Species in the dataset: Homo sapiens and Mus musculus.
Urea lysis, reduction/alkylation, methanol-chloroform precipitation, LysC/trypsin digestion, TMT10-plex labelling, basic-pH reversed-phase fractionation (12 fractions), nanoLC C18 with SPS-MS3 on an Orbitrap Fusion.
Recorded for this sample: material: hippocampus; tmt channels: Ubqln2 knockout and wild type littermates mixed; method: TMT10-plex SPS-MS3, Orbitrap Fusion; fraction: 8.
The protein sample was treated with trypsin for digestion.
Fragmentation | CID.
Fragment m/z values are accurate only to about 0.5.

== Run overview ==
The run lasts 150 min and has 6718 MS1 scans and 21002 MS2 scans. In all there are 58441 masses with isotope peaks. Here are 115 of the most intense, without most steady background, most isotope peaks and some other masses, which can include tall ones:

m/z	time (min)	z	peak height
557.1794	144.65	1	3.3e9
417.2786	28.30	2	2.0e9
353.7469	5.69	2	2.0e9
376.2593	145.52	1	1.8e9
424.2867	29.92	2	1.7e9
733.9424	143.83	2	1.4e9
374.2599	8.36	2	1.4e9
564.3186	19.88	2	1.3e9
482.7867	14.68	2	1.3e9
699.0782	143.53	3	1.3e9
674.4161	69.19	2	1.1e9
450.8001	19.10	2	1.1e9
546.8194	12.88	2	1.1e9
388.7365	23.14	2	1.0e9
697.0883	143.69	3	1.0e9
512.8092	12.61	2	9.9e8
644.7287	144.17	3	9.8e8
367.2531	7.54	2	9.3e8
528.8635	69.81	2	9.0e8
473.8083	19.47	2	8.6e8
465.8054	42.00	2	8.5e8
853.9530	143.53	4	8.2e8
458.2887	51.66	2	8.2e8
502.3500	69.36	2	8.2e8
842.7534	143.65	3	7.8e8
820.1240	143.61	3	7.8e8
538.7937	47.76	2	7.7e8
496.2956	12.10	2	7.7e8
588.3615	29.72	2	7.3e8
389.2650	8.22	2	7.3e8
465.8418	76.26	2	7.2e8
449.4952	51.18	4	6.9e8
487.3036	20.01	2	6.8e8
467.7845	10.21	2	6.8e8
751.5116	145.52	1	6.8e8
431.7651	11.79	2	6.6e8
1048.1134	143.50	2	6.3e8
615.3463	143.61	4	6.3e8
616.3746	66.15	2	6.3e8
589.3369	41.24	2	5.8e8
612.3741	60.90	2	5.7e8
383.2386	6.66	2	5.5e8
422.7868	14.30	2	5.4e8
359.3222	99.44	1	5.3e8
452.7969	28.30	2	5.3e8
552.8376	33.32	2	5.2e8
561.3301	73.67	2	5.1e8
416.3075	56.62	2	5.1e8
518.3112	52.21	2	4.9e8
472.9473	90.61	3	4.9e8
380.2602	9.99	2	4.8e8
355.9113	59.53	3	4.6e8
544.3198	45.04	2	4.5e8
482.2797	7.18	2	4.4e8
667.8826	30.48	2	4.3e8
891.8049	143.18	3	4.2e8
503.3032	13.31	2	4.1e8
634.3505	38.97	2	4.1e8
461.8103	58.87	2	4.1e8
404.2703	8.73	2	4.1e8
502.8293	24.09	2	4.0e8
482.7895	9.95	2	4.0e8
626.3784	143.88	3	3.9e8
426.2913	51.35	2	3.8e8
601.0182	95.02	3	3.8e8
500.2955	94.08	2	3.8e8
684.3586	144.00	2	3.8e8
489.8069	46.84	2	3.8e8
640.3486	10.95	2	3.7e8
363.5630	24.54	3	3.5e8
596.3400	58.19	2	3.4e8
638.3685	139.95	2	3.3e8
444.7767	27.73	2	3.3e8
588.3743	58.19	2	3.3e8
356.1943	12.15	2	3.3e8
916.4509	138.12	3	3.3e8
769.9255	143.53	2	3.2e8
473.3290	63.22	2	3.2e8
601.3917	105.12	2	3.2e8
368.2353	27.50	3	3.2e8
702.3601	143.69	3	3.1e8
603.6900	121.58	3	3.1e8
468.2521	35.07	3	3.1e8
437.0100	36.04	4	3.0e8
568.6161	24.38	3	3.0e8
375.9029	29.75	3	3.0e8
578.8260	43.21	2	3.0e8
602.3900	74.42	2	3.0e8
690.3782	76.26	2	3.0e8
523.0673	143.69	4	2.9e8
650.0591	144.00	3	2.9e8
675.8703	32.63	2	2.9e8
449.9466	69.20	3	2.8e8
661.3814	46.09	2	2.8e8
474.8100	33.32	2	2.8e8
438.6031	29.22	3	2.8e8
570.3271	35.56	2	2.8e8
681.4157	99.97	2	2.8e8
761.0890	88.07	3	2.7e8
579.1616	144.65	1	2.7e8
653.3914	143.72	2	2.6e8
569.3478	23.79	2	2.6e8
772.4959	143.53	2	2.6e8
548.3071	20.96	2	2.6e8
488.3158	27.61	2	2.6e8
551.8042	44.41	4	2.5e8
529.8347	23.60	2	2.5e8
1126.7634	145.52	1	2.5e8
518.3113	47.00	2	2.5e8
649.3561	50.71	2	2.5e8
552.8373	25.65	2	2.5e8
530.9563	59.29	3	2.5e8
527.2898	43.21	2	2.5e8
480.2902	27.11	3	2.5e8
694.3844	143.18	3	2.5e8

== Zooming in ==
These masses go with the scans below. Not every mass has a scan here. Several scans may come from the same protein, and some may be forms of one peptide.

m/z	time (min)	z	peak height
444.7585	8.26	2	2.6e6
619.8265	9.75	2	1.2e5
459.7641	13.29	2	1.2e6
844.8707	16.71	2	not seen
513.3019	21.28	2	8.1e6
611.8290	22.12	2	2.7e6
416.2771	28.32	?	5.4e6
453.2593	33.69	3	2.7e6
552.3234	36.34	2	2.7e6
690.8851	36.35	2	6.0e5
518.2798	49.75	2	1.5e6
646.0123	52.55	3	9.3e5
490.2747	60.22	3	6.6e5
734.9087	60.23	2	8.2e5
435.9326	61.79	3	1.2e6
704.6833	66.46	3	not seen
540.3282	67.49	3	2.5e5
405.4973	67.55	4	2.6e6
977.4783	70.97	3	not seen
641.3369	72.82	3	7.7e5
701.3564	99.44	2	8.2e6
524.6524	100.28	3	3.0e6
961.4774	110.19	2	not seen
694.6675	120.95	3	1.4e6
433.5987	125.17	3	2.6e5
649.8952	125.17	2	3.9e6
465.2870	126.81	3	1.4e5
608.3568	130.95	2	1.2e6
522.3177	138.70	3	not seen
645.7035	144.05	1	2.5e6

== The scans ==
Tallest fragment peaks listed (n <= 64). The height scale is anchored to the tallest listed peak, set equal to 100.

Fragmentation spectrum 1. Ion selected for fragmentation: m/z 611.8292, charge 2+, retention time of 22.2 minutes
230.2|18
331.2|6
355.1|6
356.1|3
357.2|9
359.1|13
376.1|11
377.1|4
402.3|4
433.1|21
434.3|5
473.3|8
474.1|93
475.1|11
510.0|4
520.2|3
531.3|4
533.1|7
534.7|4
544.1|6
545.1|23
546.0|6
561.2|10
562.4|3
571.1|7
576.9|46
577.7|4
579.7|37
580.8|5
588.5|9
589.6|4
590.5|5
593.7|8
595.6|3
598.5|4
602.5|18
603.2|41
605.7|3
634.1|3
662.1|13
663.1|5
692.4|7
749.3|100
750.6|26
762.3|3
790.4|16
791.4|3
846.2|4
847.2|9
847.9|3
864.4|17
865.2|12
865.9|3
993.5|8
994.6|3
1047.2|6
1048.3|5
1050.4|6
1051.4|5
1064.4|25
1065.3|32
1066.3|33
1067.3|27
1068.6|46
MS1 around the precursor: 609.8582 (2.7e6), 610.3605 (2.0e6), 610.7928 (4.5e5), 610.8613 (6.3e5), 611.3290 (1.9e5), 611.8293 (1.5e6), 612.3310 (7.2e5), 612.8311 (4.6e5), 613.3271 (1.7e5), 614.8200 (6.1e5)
What each peak is: y1 at 376.1, y2 at 433.1, y3 at 561.2, y5 at 749.3, y6 at 864.4, b1 at 359.1, b2 at 474.1, b3 at 531.3, b4 at 662.1, b5 at 790.4, b6 at 847.2, y3-NH3 at 544.1, y6-H2O at 846.2, a1 at 331.2, precursor-H2O++ at 603.2, y2 iso1 at 434.3, b2 iso1 at 475.1, y3 iso1 at 562.4, b4 iso1 at 663.1, b5 iso1 at 791.4
Suggested sequence: [+229.1629]-EDGMQGK[+229.1629]
Estimated confidence: 98%

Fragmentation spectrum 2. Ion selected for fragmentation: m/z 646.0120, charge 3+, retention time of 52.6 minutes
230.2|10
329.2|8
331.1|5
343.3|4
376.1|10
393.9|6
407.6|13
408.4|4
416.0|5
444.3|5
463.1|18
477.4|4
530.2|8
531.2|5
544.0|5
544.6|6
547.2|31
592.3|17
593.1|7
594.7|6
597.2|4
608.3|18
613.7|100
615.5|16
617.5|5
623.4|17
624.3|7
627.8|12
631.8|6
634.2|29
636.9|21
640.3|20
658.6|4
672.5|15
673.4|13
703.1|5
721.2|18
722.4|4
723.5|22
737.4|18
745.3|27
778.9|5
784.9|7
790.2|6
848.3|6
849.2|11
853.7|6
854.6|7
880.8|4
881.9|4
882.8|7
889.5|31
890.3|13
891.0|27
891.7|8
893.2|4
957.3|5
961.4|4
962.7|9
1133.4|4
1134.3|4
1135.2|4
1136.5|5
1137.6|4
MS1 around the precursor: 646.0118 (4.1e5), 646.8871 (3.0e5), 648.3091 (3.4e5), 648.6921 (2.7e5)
What each peak is: y1 at 376.1, y2 at 463.1, y3 at 592.3, y4 at 721.2, y5 at 849.2, b5++ at 407.6, b8++ at 608.3, b9++ at 672.5, b10++ at 737.4, b6-NH3 at 957.3, y3 iso1 at 593.1
Suggested sequence: [+229.1629]-GLREEC[+57.0215]LQEESK[+229.1629]
Estimated confidence: 99%

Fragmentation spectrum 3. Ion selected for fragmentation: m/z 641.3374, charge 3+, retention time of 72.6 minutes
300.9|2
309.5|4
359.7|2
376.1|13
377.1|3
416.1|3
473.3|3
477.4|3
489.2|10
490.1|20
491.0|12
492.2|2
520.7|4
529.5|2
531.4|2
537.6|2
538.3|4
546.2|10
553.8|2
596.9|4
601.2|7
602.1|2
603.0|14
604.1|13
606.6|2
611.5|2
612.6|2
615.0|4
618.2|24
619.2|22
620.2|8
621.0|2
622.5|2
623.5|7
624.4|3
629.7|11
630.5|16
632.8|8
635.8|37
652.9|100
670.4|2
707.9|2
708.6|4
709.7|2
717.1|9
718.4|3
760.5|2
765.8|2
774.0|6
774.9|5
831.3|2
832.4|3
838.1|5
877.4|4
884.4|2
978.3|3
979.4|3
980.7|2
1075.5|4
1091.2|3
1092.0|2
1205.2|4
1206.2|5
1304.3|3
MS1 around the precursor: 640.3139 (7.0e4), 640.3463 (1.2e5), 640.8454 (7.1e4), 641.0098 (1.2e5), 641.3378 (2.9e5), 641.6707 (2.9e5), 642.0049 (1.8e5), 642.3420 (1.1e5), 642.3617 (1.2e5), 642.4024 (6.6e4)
What each peak is: y1 at 376.1, y2 at 490.1, y3 at 618.2, y5 at 832.4, b6++ at 489.2, b8++ at 603.0, b9++ at 652.9, y3-NH3 at 601.2, b10++ or y4 at 717.1, y1 iso1 at 377.1, y3-NH3 iso1 at 602.1
Suggested sequence: [+229.1629]-EVDEQM[+15.9949]LN[+0.9840]VQNK[+229.1629]
Estimated confidence: 60%
Not ruled out: [+229.1629]-EVDEQ[+0.9840]M[+15.9949]LNVQNK[+229.1629] (20%); [+229.1629]-EVDEQM[+15.9949]LNVQN[+0.9840]K[+229.1629] (5%); [+229.1629]-EVDEQM[+15.9949]LNVQ[+0.9840]NK[+229.1629] (5%)
The doubt is over which residue is modified.

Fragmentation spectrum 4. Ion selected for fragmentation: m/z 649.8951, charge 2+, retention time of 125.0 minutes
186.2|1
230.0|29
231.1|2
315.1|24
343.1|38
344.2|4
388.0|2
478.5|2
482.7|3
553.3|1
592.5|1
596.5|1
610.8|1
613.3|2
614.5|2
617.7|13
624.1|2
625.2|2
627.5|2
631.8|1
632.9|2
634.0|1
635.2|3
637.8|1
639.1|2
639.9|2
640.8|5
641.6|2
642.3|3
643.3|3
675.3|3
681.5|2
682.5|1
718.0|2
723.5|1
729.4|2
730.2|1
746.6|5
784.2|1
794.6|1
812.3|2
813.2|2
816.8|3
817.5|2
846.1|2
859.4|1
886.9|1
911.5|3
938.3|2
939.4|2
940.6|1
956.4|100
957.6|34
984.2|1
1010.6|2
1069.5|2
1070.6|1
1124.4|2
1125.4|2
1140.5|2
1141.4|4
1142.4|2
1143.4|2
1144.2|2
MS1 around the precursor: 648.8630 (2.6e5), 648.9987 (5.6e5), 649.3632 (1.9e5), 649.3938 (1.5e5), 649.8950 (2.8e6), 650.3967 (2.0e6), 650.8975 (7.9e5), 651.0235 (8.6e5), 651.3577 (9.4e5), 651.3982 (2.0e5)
What each peak is: y6 at 675.3, y9 at 956.4, b1 at 343.1, b5 at 681.5, b6 at 812.3, b7 at 911.5, y9-NH3 at 939.4, a1 at 315.1, precursor-H2O++ at 640.8, y9-NH3 iso1 at 940.6, y9 iso1 at 957.6
Suggested sequence: [+229.1629]-IPIAGMVVNR
Estimated confidence: 99%

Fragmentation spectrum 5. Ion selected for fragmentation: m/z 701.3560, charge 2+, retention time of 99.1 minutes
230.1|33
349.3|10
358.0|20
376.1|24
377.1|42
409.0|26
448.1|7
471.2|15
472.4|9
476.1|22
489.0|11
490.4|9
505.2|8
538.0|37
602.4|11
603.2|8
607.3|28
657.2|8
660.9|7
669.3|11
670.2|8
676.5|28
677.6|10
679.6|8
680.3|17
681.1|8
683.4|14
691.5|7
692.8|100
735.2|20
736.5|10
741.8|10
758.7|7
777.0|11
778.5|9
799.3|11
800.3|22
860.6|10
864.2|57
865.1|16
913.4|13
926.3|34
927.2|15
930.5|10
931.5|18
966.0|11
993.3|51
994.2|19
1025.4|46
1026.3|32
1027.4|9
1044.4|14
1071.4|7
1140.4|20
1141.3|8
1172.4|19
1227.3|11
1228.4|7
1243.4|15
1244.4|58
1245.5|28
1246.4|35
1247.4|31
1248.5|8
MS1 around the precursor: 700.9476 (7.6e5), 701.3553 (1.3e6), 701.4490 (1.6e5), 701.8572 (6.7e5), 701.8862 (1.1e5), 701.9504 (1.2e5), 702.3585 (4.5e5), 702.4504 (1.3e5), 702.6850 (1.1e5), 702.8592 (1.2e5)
What each peak is: y3 at 409.0, y4 at 538.0, y7 at 926.3, y8 at 1025.4, b1 at 377.1, b2 at 476.1, b4 at 735.2, b5 at 864.2, b6 at 993.3, b7 at 1140.4, b8 at 1227.3, a2 at 448.1, b5 iso1 at 865.1, y7 iso1 at 927.2, b6 iso1 at 994.2, y8 iso1 at 1026.3, b7 iso1 at 1141.3, b8 iso1 at 1228.4
Suggested sequence: [+229.1629]-FVMQEEFSR
Estimated confidence: 99%

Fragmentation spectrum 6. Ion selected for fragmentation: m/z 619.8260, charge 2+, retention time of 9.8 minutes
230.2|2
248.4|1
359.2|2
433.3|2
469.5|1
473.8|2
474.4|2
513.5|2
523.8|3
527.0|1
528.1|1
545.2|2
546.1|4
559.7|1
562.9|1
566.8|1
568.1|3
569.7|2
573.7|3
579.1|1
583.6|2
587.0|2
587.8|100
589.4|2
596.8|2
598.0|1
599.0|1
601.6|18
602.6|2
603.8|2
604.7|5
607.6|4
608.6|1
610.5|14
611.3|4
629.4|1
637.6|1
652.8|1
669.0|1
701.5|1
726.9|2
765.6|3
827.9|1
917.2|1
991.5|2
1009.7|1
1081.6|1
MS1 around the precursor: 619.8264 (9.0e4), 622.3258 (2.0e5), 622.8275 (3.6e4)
What each peak is: y5 at 765.6, b2 at 474.4, b3-H2O at 513.5, precursor-H2O++ at 610.5
Suggested sequence: [+229.1629]-EDGM[+15.9949]QGK[+229.1629]
Estimated confidence: 90%

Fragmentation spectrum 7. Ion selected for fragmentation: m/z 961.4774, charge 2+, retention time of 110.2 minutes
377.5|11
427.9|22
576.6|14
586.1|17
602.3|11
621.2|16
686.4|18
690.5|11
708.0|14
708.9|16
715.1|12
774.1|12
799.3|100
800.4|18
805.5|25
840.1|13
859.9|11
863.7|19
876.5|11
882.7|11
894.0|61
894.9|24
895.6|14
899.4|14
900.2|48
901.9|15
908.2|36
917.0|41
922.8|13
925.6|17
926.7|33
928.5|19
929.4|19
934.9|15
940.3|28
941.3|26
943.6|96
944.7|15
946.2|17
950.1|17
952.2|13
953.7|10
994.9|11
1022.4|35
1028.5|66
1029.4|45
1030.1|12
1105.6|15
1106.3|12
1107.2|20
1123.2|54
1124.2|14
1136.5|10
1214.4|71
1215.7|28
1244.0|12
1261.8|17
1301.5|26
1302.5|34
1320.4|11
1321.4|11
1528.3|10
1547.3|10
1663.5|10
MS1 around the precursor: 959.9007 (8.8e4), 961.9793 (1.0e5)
What each peak is: y7 at 621.2, y8 at 708.0, y9 at 894.0, y10 at 1022.4, y11 at 1123.2, b4 at 686.4, b5 at 799.3, b6 at 900.2, b7 at 1028.5, b8 at 1214.4, b9 at 1301.5, y11-NH3 at 1106.3, precursor-H2O++ at 952.2, b5 iso1 at 800.4, y9 iso1 at 894.9, b7 iso1 at 1029.4, y11 iso1 at 1124.2
Suggested sequence: [+229.1629]-LNTQITQWSGSTDGNA
Estimated confidence: 90%

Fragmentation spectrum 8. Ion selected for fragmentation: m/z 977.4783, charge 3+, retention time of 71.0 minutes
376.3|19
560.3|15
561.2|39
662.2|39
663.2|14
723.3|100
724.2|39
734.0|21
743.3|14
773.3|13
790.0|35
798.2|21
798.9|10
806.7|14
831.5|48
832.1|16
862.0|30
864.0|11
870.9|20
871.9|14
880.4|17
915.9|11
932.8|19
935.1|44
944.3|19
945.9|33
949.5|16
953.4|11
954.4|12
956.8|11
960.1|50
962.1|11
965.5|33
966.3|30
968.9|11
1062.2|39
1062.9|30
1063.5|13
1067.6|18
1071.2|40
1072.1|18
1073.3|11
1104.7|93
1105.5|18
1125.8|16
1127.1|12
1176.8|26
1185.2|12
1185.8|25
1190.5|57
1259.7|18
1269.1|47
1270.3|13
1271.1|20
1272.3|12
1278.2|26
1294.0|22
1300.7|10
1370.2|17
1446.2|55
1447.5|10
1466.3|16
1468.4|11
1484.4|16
What each peak is: y1 at 376.3, y3 at 561.2, y4 at 662.2, y6 at 953.4, y7 at 1067.6, y11++ at 743.3, y12++ at 806.7, y13++ at 870.9, y14++ at 935.1, y17++ at 1104.7, y20++ at 1294.0, b3 at 560.3, b4 at 723.3, b6 at 949.5, b8 at 1190.5, b12++ at 831.5, b14++ at 932.8, b16++ at 1071.2, b20++ at 1278.2, y5-NH3 at 773.3, b20-H2O++ at 1269.1, b16-H2O++ or b7 at 1062.2, b18++ or y18++ at 1185.8, y4 iso1 at 663.2, b4 iso1 at 724.2
Suggested sequence: [+229.1629]-NTDYPELQQQNTDSNYQTGQK[+229.1629]
Estimated confidence: 99%

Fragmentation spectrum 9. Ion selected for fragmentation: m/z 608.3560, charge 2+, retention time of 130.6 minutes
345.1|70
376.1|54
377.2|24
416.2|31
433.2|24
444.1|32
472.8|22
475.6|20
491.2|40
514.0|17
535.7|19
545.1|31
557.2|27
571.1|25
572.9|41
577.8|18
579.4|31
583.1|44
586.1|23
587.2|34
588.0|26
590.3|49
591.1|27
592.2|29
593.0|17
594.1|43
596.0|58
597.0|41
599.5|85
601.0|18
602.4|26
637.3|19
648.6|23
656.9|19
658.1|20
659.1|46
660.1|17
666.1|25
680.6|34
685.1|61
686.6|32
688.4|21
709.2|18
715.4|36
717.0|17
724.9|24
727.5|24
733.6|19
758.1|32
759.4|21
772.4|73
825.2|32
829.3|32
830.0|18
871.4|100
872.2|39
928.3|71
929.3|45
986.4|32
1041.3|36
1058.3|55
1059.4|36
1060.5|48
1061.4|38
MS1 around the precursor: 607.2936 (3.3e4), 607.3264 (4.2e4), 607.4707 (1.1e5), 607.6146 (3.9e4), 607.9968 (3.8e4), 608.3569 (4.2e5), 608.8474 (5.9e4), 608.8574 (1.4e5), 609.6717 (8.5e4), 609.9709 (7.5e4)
What each peak is: y5 at 602.4, y6 at 659.1, y7 at 772.4, y8 at 871.4, b2 at 444.1, b3 at 557.2, b5 at 685.1, b7 at 928.3, b8 at 1041.3, a2 at 416.2, y3 or b1 at 345.1, precursor-H2O++ at 599.5, y6 iso1 at 660.1, y8 iso1 at 872.2, b7 iso1 at 929.3
Suggested sequence: [+229.1629]-DVLGAWGLR
Estimated confidence: 99%

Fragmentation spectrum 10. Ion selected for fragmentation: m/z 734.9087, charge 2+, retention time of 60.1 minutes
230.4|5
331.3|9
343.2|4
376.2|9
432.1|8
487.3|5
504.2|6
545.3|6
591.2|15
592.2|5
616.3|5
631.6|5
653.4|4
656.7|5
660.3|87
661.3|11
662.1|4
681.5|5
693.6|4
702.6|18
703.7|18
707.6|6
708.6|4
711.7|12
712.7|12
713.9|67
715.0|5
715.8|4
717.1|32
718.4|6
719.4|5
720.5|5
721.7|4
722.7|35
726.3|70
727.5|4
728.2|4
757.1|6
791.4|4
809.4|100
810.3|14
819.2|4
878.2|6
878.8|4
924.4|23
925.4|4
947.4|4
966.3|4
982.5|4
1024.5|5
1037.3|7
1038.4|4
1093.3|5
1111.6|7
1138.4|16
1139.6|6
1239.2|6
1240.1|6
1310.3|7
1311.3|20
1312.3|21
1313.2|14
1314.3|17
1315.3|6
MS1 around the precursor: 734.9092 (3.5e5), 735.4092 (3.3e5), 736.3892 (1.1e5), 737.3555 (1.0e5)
What each peak is: y1 at 376.2, y2 at 504.2, y3 at 591.2, y4 at 722.7, y5 at 809.4, y6 at 924.4, y8 at 1138.4, b1 at 331.3, b2 at 432.1, b3 at 545.3, b4 at 660.3, b8 at 1093.3, y2-NH3 at 487.3, y5-H2O at 791.4, b7-H2O at 947.4, precursor-H2O++ at 726.3, y3 iso1 at 592.2, b4 iso1 at 661.3, y5 iso1 at 810.3, y6 iso1 at 925.4, y8 iso1 at 1139.6
Suggested sequence: [+229.1629]-TTLDSMSQK[+229.1629]
Estimated confidence: 99%

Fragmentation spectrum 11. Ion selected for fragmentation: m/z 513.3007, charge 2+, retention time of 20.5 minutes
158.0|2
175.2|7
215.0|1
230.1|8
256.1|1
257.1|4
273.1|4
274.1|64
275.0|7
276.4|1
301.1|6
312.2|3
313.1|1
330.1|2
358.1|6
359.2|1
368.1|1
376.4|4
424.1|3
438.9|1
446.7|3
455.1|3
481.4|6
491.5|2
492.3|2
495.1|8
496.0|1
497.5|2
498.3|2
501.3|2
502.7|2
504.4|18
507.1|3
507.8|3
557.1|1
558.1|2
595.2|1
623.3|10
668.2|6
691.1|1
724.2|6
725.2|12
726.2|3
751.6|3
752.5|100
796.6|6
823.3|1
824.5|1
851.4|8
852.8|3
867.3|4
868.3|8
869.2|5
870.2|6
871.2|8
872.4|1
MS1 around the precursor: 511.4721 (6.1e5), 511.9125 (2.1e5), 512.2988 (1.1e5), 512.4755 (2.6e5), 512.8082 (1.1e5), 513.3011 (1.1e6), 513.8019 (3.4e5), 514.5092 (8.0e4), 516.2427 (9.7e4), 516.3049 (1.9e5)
What each peak is: y1 at 175.2, y2 at 274.1, y6 at 668.2, y7 at 725.2, b1 at 301.1, b2 at 358.1, b3 at 455.1, b5 at 623.3, b6 at 752.5, b7 at 851.4, y2-NH3 at 257.1, a1 at 273.1, precursor-H2O++ at 504.4, b2 iso1 at 359.2, y7 iso1 at 726.2
Suggested sequence: [+229.1629]-AGPPAEVR
Estimated confidence: 95%

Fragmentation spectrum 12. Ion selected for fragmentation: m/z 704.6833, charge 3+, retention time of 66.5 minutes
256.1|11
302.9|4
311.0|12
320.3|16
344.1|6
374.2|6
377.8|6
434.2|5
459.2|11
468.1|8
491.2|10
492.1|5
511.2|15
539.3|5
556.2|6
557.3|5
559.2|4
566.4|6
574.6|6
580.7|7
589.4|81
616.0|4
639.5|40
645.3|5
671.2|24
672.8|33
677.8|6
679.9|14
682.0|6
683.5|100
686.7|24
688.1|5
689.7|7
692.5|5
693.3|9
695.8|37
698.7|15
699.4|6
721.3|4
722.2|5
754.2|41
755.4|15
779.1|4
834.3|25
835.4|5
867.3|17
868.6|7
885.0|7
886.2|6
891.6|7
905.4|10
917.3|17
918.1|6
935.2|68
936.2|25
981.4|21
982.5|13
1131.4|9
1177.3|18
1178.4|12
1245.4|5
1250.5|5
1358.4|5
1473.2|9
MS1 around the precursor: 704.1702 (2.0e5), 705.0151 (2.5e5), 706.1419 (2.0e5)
What each peak is: y2 at 302.9, y3 at 374.2, y4 at 511.2, y4++ at 256.1, y6++ at 320.3, y7 at 754.2, y8 at 867.3, y8++ at 434.2, y9 at 981.4, y9++ at 491.2, y11 at 1177.3, y11++ at 589.4, y13++ at 721.3, y16++ at 885.0, b1 at 344.1, b3 at 556.2, b4 at 671.2, b5 at 834.3, b6 at 935.2, b6++ at 468.1, b8 at 1131.4, b8++ at 566.4, b9 at 1245.4, b10 at 1358.4, b10++ at 679.9, b15++ at 905.4, b3-NH3 at 539.3, b6-H2O at 917.3, y6 or y12++ at 639.5, precursor-H2O+++ at 698.7, b5 iso1 at 835.4, b6-H2O iso1 at 918.1, b6 iso1 at 936.2, y9 iso1 at 982.5, y11 iso1 at 1178.4
Suggested sequence: [+229.1629]-NPDDYTPVNIDGAHAQR
Estimated confidence: 99%

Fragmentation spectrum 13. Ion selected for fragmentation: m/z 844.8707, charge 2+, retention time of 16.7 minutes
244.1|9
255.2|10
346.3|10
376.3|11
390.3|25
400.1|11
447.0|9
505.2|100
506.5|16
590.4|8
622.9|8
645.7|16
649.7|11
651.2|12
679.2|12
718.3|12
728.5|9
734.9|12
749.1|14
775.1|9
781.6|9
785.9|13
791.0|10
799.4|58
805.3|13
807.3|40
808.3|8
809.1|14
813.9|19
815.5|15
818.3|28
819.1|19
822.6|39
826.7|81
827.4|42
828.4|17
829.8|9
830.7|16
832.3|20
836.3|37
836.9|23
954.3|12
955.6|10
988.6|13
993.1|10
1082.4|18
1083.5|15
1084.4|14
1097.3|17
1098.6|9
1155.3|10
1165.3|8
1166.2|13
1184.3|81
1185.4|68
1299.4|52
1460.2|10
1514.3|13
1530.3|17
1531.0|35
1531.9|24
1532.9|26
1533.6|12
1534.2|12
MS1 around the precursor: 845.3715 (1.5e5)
What each peak is: y3 at 346.3, y4 at 447.0, y9 at 1097.3, y10 at 1184.3, y11 at 1299.4, b1 at 390.3, b2 at 505.2, b4 at 679.2, b5 at 807.3, b6 at 954.3, b7 at 1082.4, y5-NH3 at 590.4, a4 at 651.2, b5 iso1 at 808.3, b7 iso1 at 1083.5, y10 iso1 at 1185.4
Suggested sequence: [+229.1629]-C[+57.0215]DSSQFQC[+57.0215]TNGR
Estimated confidence: 99%

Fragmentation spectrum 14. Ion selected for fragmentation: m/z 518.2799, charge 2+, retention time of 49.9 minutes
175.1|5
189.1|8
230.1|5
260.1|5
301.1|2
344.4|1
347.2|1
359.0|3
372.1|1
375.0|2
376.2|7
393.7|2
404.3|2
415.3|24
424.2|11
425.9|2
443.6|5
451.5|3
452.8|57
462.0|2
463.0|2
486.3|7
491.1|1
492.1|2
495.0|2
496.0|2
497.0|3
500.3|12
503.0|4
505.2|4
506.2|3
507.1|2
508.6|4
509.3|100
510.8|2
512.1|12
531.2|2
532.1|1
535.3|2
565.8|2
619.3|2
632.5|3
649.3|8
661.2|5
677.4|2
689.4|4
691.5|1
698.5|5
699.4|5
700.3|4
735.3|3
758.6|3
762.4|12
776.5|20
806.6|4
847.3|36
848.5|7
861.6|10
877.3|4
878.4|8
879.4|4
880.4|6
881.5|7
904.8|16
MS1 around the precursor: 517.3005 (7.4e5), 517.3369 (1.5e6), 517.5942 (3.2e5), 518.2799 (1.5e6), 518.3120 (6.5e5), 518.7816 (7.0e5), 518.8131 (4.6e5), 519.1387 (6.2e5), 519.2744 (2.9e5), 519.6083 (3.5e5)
What each peak is: y2 at 189.1, y3 at 260.1, y6 at 505.2, b4 at 632.5, b6 at 776.5, b7 at 847.3, precursor-H2O++ at 509.3, b7 iso1 at 848.5
Suggested sequence: [+229.1629]-VSDTGSAGL
Estimated confidence: 99%

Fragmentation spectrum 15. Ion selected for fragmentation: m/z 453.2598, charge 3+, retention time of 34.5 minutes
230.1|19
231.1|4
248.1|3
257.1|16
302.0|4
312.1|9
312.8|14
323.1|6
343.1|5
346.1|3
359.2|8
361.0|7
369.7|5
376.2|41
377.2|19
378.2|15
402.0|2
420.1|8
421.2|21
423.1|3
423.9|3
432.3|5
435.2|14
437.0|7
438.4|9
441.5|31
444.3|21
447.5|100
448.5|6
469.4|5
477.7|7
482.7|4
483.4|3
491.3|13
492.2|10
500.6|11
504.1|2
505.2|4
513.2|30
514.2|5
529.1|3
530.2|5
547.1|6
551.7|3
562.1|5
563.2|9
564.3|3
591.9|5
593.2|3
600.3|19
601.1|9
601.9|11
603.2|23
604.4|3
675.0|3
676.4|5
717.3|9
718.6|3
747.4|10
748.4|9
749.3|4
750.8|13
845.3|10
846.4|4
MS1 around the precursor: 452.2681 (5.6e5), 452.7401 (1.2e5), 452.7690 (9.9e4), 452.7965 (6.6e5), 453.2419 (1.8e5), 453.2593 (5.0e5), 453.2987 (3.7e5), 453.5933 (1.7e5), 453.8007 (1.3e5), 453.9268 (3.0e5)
What each peak is: y1 at 376.2, y2 at 513.2, y2++ at 257.1, y6++ at 491.3, b3 at 603.2, b4 at 717.3, b5 at 845.3, b5++ at 423.1, precursor-H2O+++ at 447.5, y2 iso1 at 514.2, b3 iso1 at 604.4, b5 iso1 at 846.4
Suggested sequence: [+229.1629]-FPENQHK[+229.1629]
Estimated confidence: 95%

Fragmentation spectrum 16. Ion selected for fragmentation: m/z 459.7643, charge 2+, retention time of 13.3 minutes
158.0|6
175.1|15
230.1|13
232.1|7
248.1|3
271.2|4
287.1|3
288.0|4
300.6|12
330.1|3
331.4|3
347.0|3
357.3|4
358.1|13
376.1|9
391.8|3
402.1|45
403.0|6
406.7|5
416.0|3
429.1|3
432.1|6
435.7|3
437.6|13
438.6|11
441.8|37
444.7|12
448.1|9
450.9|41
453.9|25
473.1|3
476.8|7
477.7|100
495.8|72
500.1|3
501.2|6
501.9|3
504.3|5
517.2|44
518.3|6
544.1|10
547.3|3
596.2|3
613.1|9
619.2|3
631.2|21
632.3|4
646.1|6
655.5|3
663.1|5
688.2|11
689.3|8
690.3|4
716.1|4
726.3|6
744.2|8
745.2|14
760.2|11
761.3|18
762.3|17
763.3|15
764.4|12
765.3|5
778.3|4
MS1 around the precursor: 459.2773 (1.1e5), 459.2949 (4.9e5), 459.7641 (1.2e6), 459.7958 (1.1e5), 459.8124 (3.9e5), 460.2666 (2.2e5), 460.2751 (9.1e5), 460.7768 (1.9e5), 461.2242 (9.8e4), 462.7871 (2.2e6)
What each peak is: y1 at 175.1, y2 at 288.0, y5 at 517.2, b1 at 287.1, b2 at 402.1, b3 at 473.1, b4 at 544.1, b5 at 631.2, b6 at 744.2, y1-NH3 at 158.0, y3-NH3 at 358.1, b5-H2O at 613.1, b6-H2O at 726.3, precursor-H2O++ at 450.9, b2 iso1 at 403.0, y5 iso1 at 518.3
Suggested sequence: [+229.1629]-GDAASLR
Estimated confidence: 95%

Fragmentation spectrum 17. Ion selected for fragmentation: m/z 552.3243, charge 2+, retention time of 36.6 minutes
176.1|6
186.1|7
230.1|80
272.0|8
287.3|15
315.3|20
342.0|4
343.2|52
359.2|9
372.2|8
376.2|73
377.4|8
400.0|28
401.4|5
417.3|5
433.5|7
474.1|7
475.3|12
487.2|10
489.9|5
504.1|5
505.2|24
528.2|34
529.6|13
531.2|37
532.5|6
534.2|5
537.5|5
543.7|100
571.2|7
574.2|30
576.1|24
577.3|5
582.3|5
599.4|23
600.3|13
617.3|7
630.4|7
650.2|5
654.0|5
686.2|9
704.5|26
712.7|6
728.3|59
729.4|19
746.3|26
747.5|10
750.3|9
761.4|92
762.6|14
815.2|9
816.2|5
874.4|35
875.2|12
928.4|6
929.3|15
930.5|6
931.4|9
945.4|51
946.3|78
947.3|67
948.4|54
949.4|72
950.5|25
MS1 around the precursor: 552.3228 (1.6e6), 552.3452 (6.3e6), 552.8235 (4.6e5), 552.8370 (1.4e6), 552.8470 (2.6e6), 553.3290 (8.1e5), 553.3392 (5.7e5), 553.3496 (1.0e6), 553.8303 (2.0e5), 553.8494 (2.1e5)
What each peak is: y3 at 376.2, y5 at 617.3, y6 at 704.5, b1 at 287.3, b3 at 487.2, b5 at 728.3, b7 at 929.3, y2-NH3 at 272.0, y3-NH3 at 359.2, y5-H2O at 599.4, b4-H2O at 582.3, a2 at 372.2, precursor-H2O++ at 543.7, y3 iso1 at 377.4, b5 iso1 at 729.4
Suggested sequence: [+229.1629]-GLSLQSNR
Estimated confidence: 90%

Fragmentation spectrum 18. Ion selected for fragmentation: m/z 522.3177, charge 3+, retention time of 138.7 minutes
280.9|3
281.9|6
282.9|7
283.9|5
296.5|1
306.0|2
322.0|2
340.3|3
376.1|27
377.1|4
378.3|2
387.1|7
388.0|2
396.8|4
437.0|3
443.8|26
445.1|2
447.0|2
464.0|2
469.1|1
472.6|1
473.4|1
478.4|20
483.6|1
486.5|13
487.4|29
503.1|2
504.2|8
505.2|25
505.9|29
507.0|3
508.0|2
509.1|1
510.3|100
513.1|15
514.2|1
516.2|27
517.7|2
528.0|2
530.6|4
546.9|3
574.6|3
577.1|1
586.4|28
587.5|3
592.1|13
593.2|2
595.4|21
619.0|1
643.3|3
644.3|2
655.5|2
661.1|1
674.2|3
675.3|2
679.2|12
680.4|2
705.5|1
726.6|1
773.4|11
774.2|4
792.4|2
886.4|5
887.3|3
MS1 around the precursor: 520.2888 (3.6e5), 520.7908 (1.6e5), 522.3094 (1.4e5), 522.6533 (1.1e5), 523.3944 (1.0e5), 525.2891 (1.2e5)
What each peak is: y1 at 376.1, y2 at 505.2, y3 at 592.1, y4 at 679.2, y5++ at 396.8, b5 at 773.4, b5++ at 387.1, b6 at 886.4, b6++ at 443.8, b7++ at 487.4, b9++ at 595.4, b7-H2O++ at 478.4, b9-H2O++ at 586.4, precursor-H2O+++ at 516.2, y1 iso1 at 377.1, y3 iso1 at 593.2, b5 iso1 at 774.2, b6 iso1 at 887.3
Suggested sequence: [+229.1629]-LTMVVLSSEK[+229.1629]
Estimated confidence: 99%

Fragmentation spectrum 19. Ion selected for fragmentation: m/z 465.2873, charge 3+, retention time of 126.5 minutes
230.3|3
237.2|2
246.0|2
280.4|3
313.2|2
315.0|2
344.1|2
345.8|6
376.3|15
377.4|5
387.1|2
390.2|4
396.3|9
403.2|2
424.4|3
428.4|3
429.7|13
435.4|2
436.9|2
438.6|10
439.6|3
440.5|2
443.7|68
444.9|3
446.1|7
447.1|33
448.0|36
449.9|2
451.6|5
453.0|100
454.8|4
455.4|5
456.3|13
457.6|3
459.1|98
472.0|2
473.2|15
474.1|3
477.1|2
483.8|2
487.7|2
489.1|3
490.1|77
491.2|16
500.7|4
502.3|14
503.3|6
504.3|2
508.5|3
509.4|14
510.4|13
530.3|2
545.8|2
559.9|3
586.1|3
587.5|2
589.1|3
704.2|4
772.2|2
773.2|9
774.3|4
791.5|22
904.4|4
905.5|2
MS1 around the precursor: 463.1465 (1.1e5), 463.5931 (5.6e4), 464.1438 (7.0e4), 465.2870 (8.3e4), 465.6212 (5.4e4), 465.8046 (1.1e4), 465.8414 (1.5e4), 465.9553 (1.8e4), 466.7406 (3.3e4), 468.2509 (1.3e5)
What each peak is: y1 at 376.3, y4++ at 345.8, y7++ at 509.4, b5 at 791.5, b5++ at 396.3, b6-H2O++ or y6-H2O++ at 443.7, y6++ or b6++ at 453.0, y2 or b2 at 490.1
Suggested sequence: [+229.1629]-FIVDSLNK[+229.1629]
Estimated confidence: 90%
Not ruled out: [+229.1629]-FLVDSINK[+229.1629] (10%)
These differ only by I and L, which have the same mass.

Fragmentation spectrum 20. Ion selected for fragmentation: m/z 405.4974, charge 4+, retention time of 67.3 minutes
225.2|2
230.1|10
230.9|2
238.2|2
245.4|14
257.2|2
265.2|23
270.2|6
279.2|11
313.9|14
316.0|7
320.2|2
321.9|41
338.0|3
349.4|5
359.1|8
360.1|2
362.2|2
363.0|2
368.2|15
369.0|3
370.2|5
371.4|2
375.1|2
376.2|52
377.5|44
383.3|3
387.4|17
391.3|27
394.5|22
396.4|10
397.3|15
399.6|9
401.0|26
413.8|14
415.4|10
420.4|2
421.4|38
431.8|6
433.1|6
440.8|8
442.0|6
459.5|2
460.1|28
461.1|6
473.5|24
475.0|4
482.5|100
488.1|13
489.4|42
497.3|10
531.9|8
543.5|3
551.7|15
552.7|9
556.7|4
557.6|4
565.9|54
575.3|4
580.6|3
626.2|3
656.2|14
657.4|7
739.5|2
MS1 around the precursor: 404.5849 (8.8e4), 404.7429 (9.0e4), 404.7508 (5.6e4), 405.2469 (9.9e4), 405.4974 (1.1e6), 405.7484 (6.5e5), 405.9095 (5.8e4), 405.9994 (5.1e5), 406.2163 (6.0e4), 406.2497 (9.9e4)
What each peak is: y1 at 376.2, y2 at 489.4, y2++ at 245.4, y3 at 626.2, y3++ at 313.9, y4 at 739.5, y5++ at 413.8, y6++ at 482.5, y6+++ at 321.9, y7++ at 531.9, y8+++ at 387.4, b1 at 359.1, b2 at 460.1, b4 at 656.2, b5++ at 397.3, b6++ at 440.8, b7++ at 497.3, b8++ at 565.9, b8+++ at 377.5, precursor-H2O++++ at 401.0, b1 iso1 at 360.1, b2 iso1 at 461.1
Suggested sequence: [+229.1629]-ETPVHSLHLK[+229.1629]
Estimated confidence: 99%

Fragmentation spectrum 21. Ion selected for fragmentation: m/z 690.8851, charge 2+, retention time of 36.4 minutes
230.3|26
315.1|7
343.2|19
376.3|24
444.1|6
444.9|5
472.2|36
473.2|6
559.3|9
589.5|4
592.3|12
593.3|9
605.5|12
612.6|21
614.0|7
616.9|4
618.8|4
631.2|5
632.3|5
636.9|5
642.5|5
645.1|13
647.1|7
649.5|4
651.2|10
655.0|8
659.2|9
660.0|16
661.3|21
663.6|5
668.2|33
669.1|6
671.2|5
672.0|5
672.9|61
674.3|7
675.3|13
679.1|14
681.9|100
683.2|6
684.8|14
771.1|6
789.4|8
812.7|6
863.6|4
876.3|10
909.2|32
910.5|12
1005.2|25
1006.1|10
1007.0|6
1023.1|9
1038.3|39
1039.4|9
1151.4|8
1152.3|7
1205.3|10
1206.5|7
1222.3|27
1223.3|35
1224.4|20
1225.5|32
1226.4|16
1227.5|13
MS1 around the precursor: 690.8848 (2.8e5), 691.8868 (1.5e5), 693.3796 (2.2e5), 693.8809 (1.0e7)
What each peak is: y1 at 376.3, y3 at 592.3, y6 at 909.2, y7 at 1038.3, b1 at 343.2, b2 at 472.2, b3 at 559.3, b5 at 789.4, b6 at 876.3, b7 at 1005.2, y4-H2O at 675.3, a1 at 315.1, a2 at 444.1, precursor-H2O++ at 681.9, b2 iso1 at 473.2, b7 iso1 at 1006.1, y7 iso1 at 1039.4
Suggested sequence: [+229.1629]-IESETSEK[+229.1629]
Estimated confidence: 95%

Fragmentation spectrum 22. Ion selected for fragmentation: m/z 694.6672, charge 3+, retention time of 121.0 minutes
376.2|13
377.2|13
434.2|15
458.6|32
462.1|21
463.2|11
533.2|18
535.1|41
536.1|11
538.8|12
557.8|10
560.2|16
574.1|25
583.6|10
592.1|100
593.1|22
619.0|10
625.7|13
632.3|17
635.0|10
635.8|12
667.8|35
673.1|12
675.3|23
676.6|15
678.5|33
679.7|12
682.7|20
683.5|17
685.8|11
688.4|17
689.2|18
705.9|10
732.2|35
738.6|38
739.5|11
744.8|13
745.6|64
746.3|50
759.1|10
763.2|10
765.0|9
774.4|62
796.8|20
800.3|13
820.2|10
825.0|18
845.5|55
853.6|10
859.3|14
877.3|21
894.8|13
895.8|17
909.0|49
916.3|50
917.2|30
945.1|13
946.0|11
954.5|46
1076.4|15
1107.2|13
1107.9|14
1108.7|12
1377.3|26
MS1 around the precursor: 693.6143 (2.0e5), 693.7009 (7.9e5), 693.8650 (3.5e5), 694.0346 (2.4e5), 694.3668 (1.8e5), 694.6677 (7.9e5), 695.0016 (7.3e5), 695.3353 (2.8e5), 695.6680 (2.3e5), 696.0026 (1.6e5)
What each peak is: y3 at 434.2, y4 at 535.1, y5 at 592.1, y7 at 820.2, y8 at 877.3, y10++ at 583.6, b5 at 845.5, b6 at 916.3, b6++ at 458.6, b7 at 1076.4, b10++ at 689.2, b11++ at 745.6, b12++ at 774.4, b13++ at 825.0, b15++ at 954.5, y5-H2O at 574.1, b3 or y11++ at 619.0, b4 or y13++ at 732.2, y4 iso1 at 536.1, y5 iso1 at 593.1, b6 iso1 at 917.2
Suggested sequence: [+229.1629]-EEMLLAC[+57.0215]EGDIGTC[+57.0215]VR
Estimated confidence: 99%

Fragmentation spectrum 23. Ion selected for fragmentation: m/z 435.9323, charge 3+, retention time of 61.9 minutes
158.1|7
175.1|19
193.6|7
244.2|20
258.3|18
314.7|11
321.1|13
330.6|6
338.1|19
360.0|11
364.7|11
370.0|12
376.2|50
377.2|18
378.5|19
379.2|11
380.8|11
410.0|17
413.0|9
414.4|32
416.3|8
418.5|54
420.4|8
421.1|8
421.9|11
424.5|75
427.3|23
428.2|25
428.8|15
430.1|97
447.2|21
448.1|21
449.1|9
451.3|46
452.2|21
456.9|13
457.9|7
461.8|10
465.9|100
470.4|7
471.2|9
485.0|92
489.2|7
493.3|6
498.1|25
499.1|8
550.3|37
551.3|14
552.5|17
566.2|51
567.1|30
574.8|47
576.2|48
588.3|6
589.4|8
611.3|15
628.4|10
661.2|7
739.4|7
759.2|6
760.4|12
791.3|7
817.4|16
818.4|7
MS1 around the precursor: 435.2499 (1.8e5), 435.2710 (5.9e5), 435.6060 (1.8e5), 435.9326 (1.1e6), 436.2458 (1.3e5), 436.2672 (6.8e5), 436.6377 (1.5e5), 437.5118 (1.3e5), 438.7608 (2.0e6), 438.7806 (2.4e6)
What each peak is: y1 at 175.1, y2 at 338.1, y3 at 451.3, y4 at 550.3, y6 at 791.3, b1++ at 193.6, b2++ at 258.3, b3 at 628.4, b3++ at 314.7, b4++ at 379.2, b5++ at 428.2, b6++ at 485.0, b7++ at 566.2, y1-NH3 at 158.1, y2-NH3 at 321.1, b3-NH3 at 611.3, precursor-H2O+++ at 430.1, y4 iso1 at 551.3
Suggested sequence: [+229.1629]-RELQVLYR
Estimated confidence: 99%

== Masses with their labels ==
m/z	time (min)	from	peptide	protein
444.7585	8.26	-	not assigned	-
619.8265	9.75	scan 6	[+229.1629]-EDGM[+15.9949]QGK[+229.1629]	Scyl2
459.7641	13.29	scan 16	[+229.1629]-GDAASLR	Gemin5
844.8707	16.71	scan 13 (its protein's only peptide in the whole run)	[+229.1629]-C[+57.0215]DSSQFQC[+57.0215]TNGR	Vldlr (rests on one peptide)
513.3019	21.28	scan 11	[+229.1629]-AGPPAEVR	Ddn
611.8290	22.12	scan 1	[+229.1629]-EDGMQGK[+229.1629]	Scyl2
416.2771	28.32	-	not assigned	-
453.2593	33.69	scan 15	[+229.1629]-FPENQHK[+229.1629]	Arhgef6
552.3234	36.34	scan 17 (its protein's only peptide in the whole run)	[+229.1629]-GLSLQSNR	Fez1 (rests on one peptide)
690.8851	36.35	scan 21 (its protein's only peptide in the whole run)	[+229.1629]-IESETSEK[+229.1629]	Mllt3 (rests on one peptide)
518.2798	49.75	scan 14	[+229.1629]-VSDTGSAGL	Pdia3
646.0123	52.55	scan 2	[+229.1629]-GLREEC[+57.0215]LQEESK[+229.1629]	Ift81
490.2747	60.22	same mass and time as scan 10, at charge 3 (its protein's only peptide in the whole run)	[+229.1629]-TTLDSMSQK[+229.1629]	Mcf2l (rests on one peptide)
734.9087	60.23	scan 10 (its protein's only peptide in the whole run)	[+229.1629]-TTLDSMSQK[+229.1629]	Mcf2l (rests on one peptide)
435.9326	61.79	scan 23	[+229.1629]-RELQVLYR	Kcnip1 (or a close relative)
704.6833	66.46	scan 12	[+229.1629]-NPDDYTPVNIDGAHAQR	Vcpip1
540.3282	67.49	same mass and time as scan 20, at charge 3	[+229.1629]-ETPVHSLHLK[+229.1629]	Adissp
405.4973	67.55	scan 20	[+229.1629]-ETPVHSLHLK[+229.1629]	Adissp
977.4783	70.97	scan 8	[+229.1629]-NTDYPELQQQNTDSNYQTGQK[+229.1629]	Golga5
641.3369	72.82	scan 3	[+229.1629]-EVDEQM[+15.9949]LN[+0.9840]VQNK[+229.1629] (site uncertain)	Tubb5 (or a close relative)
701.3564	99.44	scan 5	[+229.1629]-FVMQEEFSR	Pdia3
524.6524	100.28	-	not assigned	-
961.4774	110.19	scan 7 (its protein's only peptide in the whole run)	[+229.1629]-LNTQITQWSGSTDGNA	Emc9 (rests on one peptide)
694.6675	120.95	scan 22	[+229.1629]-EEMLLAC[+57.0215]EGDIGTC[+57.0215]VR	Adissp
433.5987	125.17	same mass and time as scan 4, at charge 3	[+229.1629]-IPIAGMVVNR	Arhgef6
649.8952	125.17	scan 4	[+229.1629]-IPIAGMVVNR	Arhgef6
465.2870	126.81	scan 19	[+229.1629]-FIVDSLNK[+229.1629]	Ift81 (or a close relative)
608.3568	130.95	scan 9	[+229.1629]-DVLGAWGLR	Ddn
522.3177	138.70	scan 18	[+229.1629]-LTMVVLSSEK[+229.1629]	Thoc2
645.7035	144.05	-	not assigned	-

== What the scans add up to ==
- Scans 2 and 19: 2 peptides of Intraflagellar transport protein 81 homolog (Ift81, O35594). These scans cover residues 7-14 and 552-563 of its 676 residues. 1 of the peptides could also come from a close relative.
- Scans 4 and 15: 2 peptides of Rho guanine nucleotide exchange factor 6 (Arhgef6, Q8K4I3). These scans cover residues 308-314 and 495-504 of its 771 residues.
- Scans 5 and 14: 2 peptides of Protein disulfide-isomerase A3 (Pdia3, P27773). These scans cover residues 39-47 and 336-344 of its 505 residues.
- Scans 9 and 11: 2 peptides of Dendrin (Ddn, Q80TS7). These scans cover residues 99-106 and 280-288 of its 710 residues.
- Scans 20 and 22: 2 peptides of Adipose-secreted signaling protein (Adissp, Q9D1K7). These scans cover residues 82-91 and 118-133 of its 174 residues.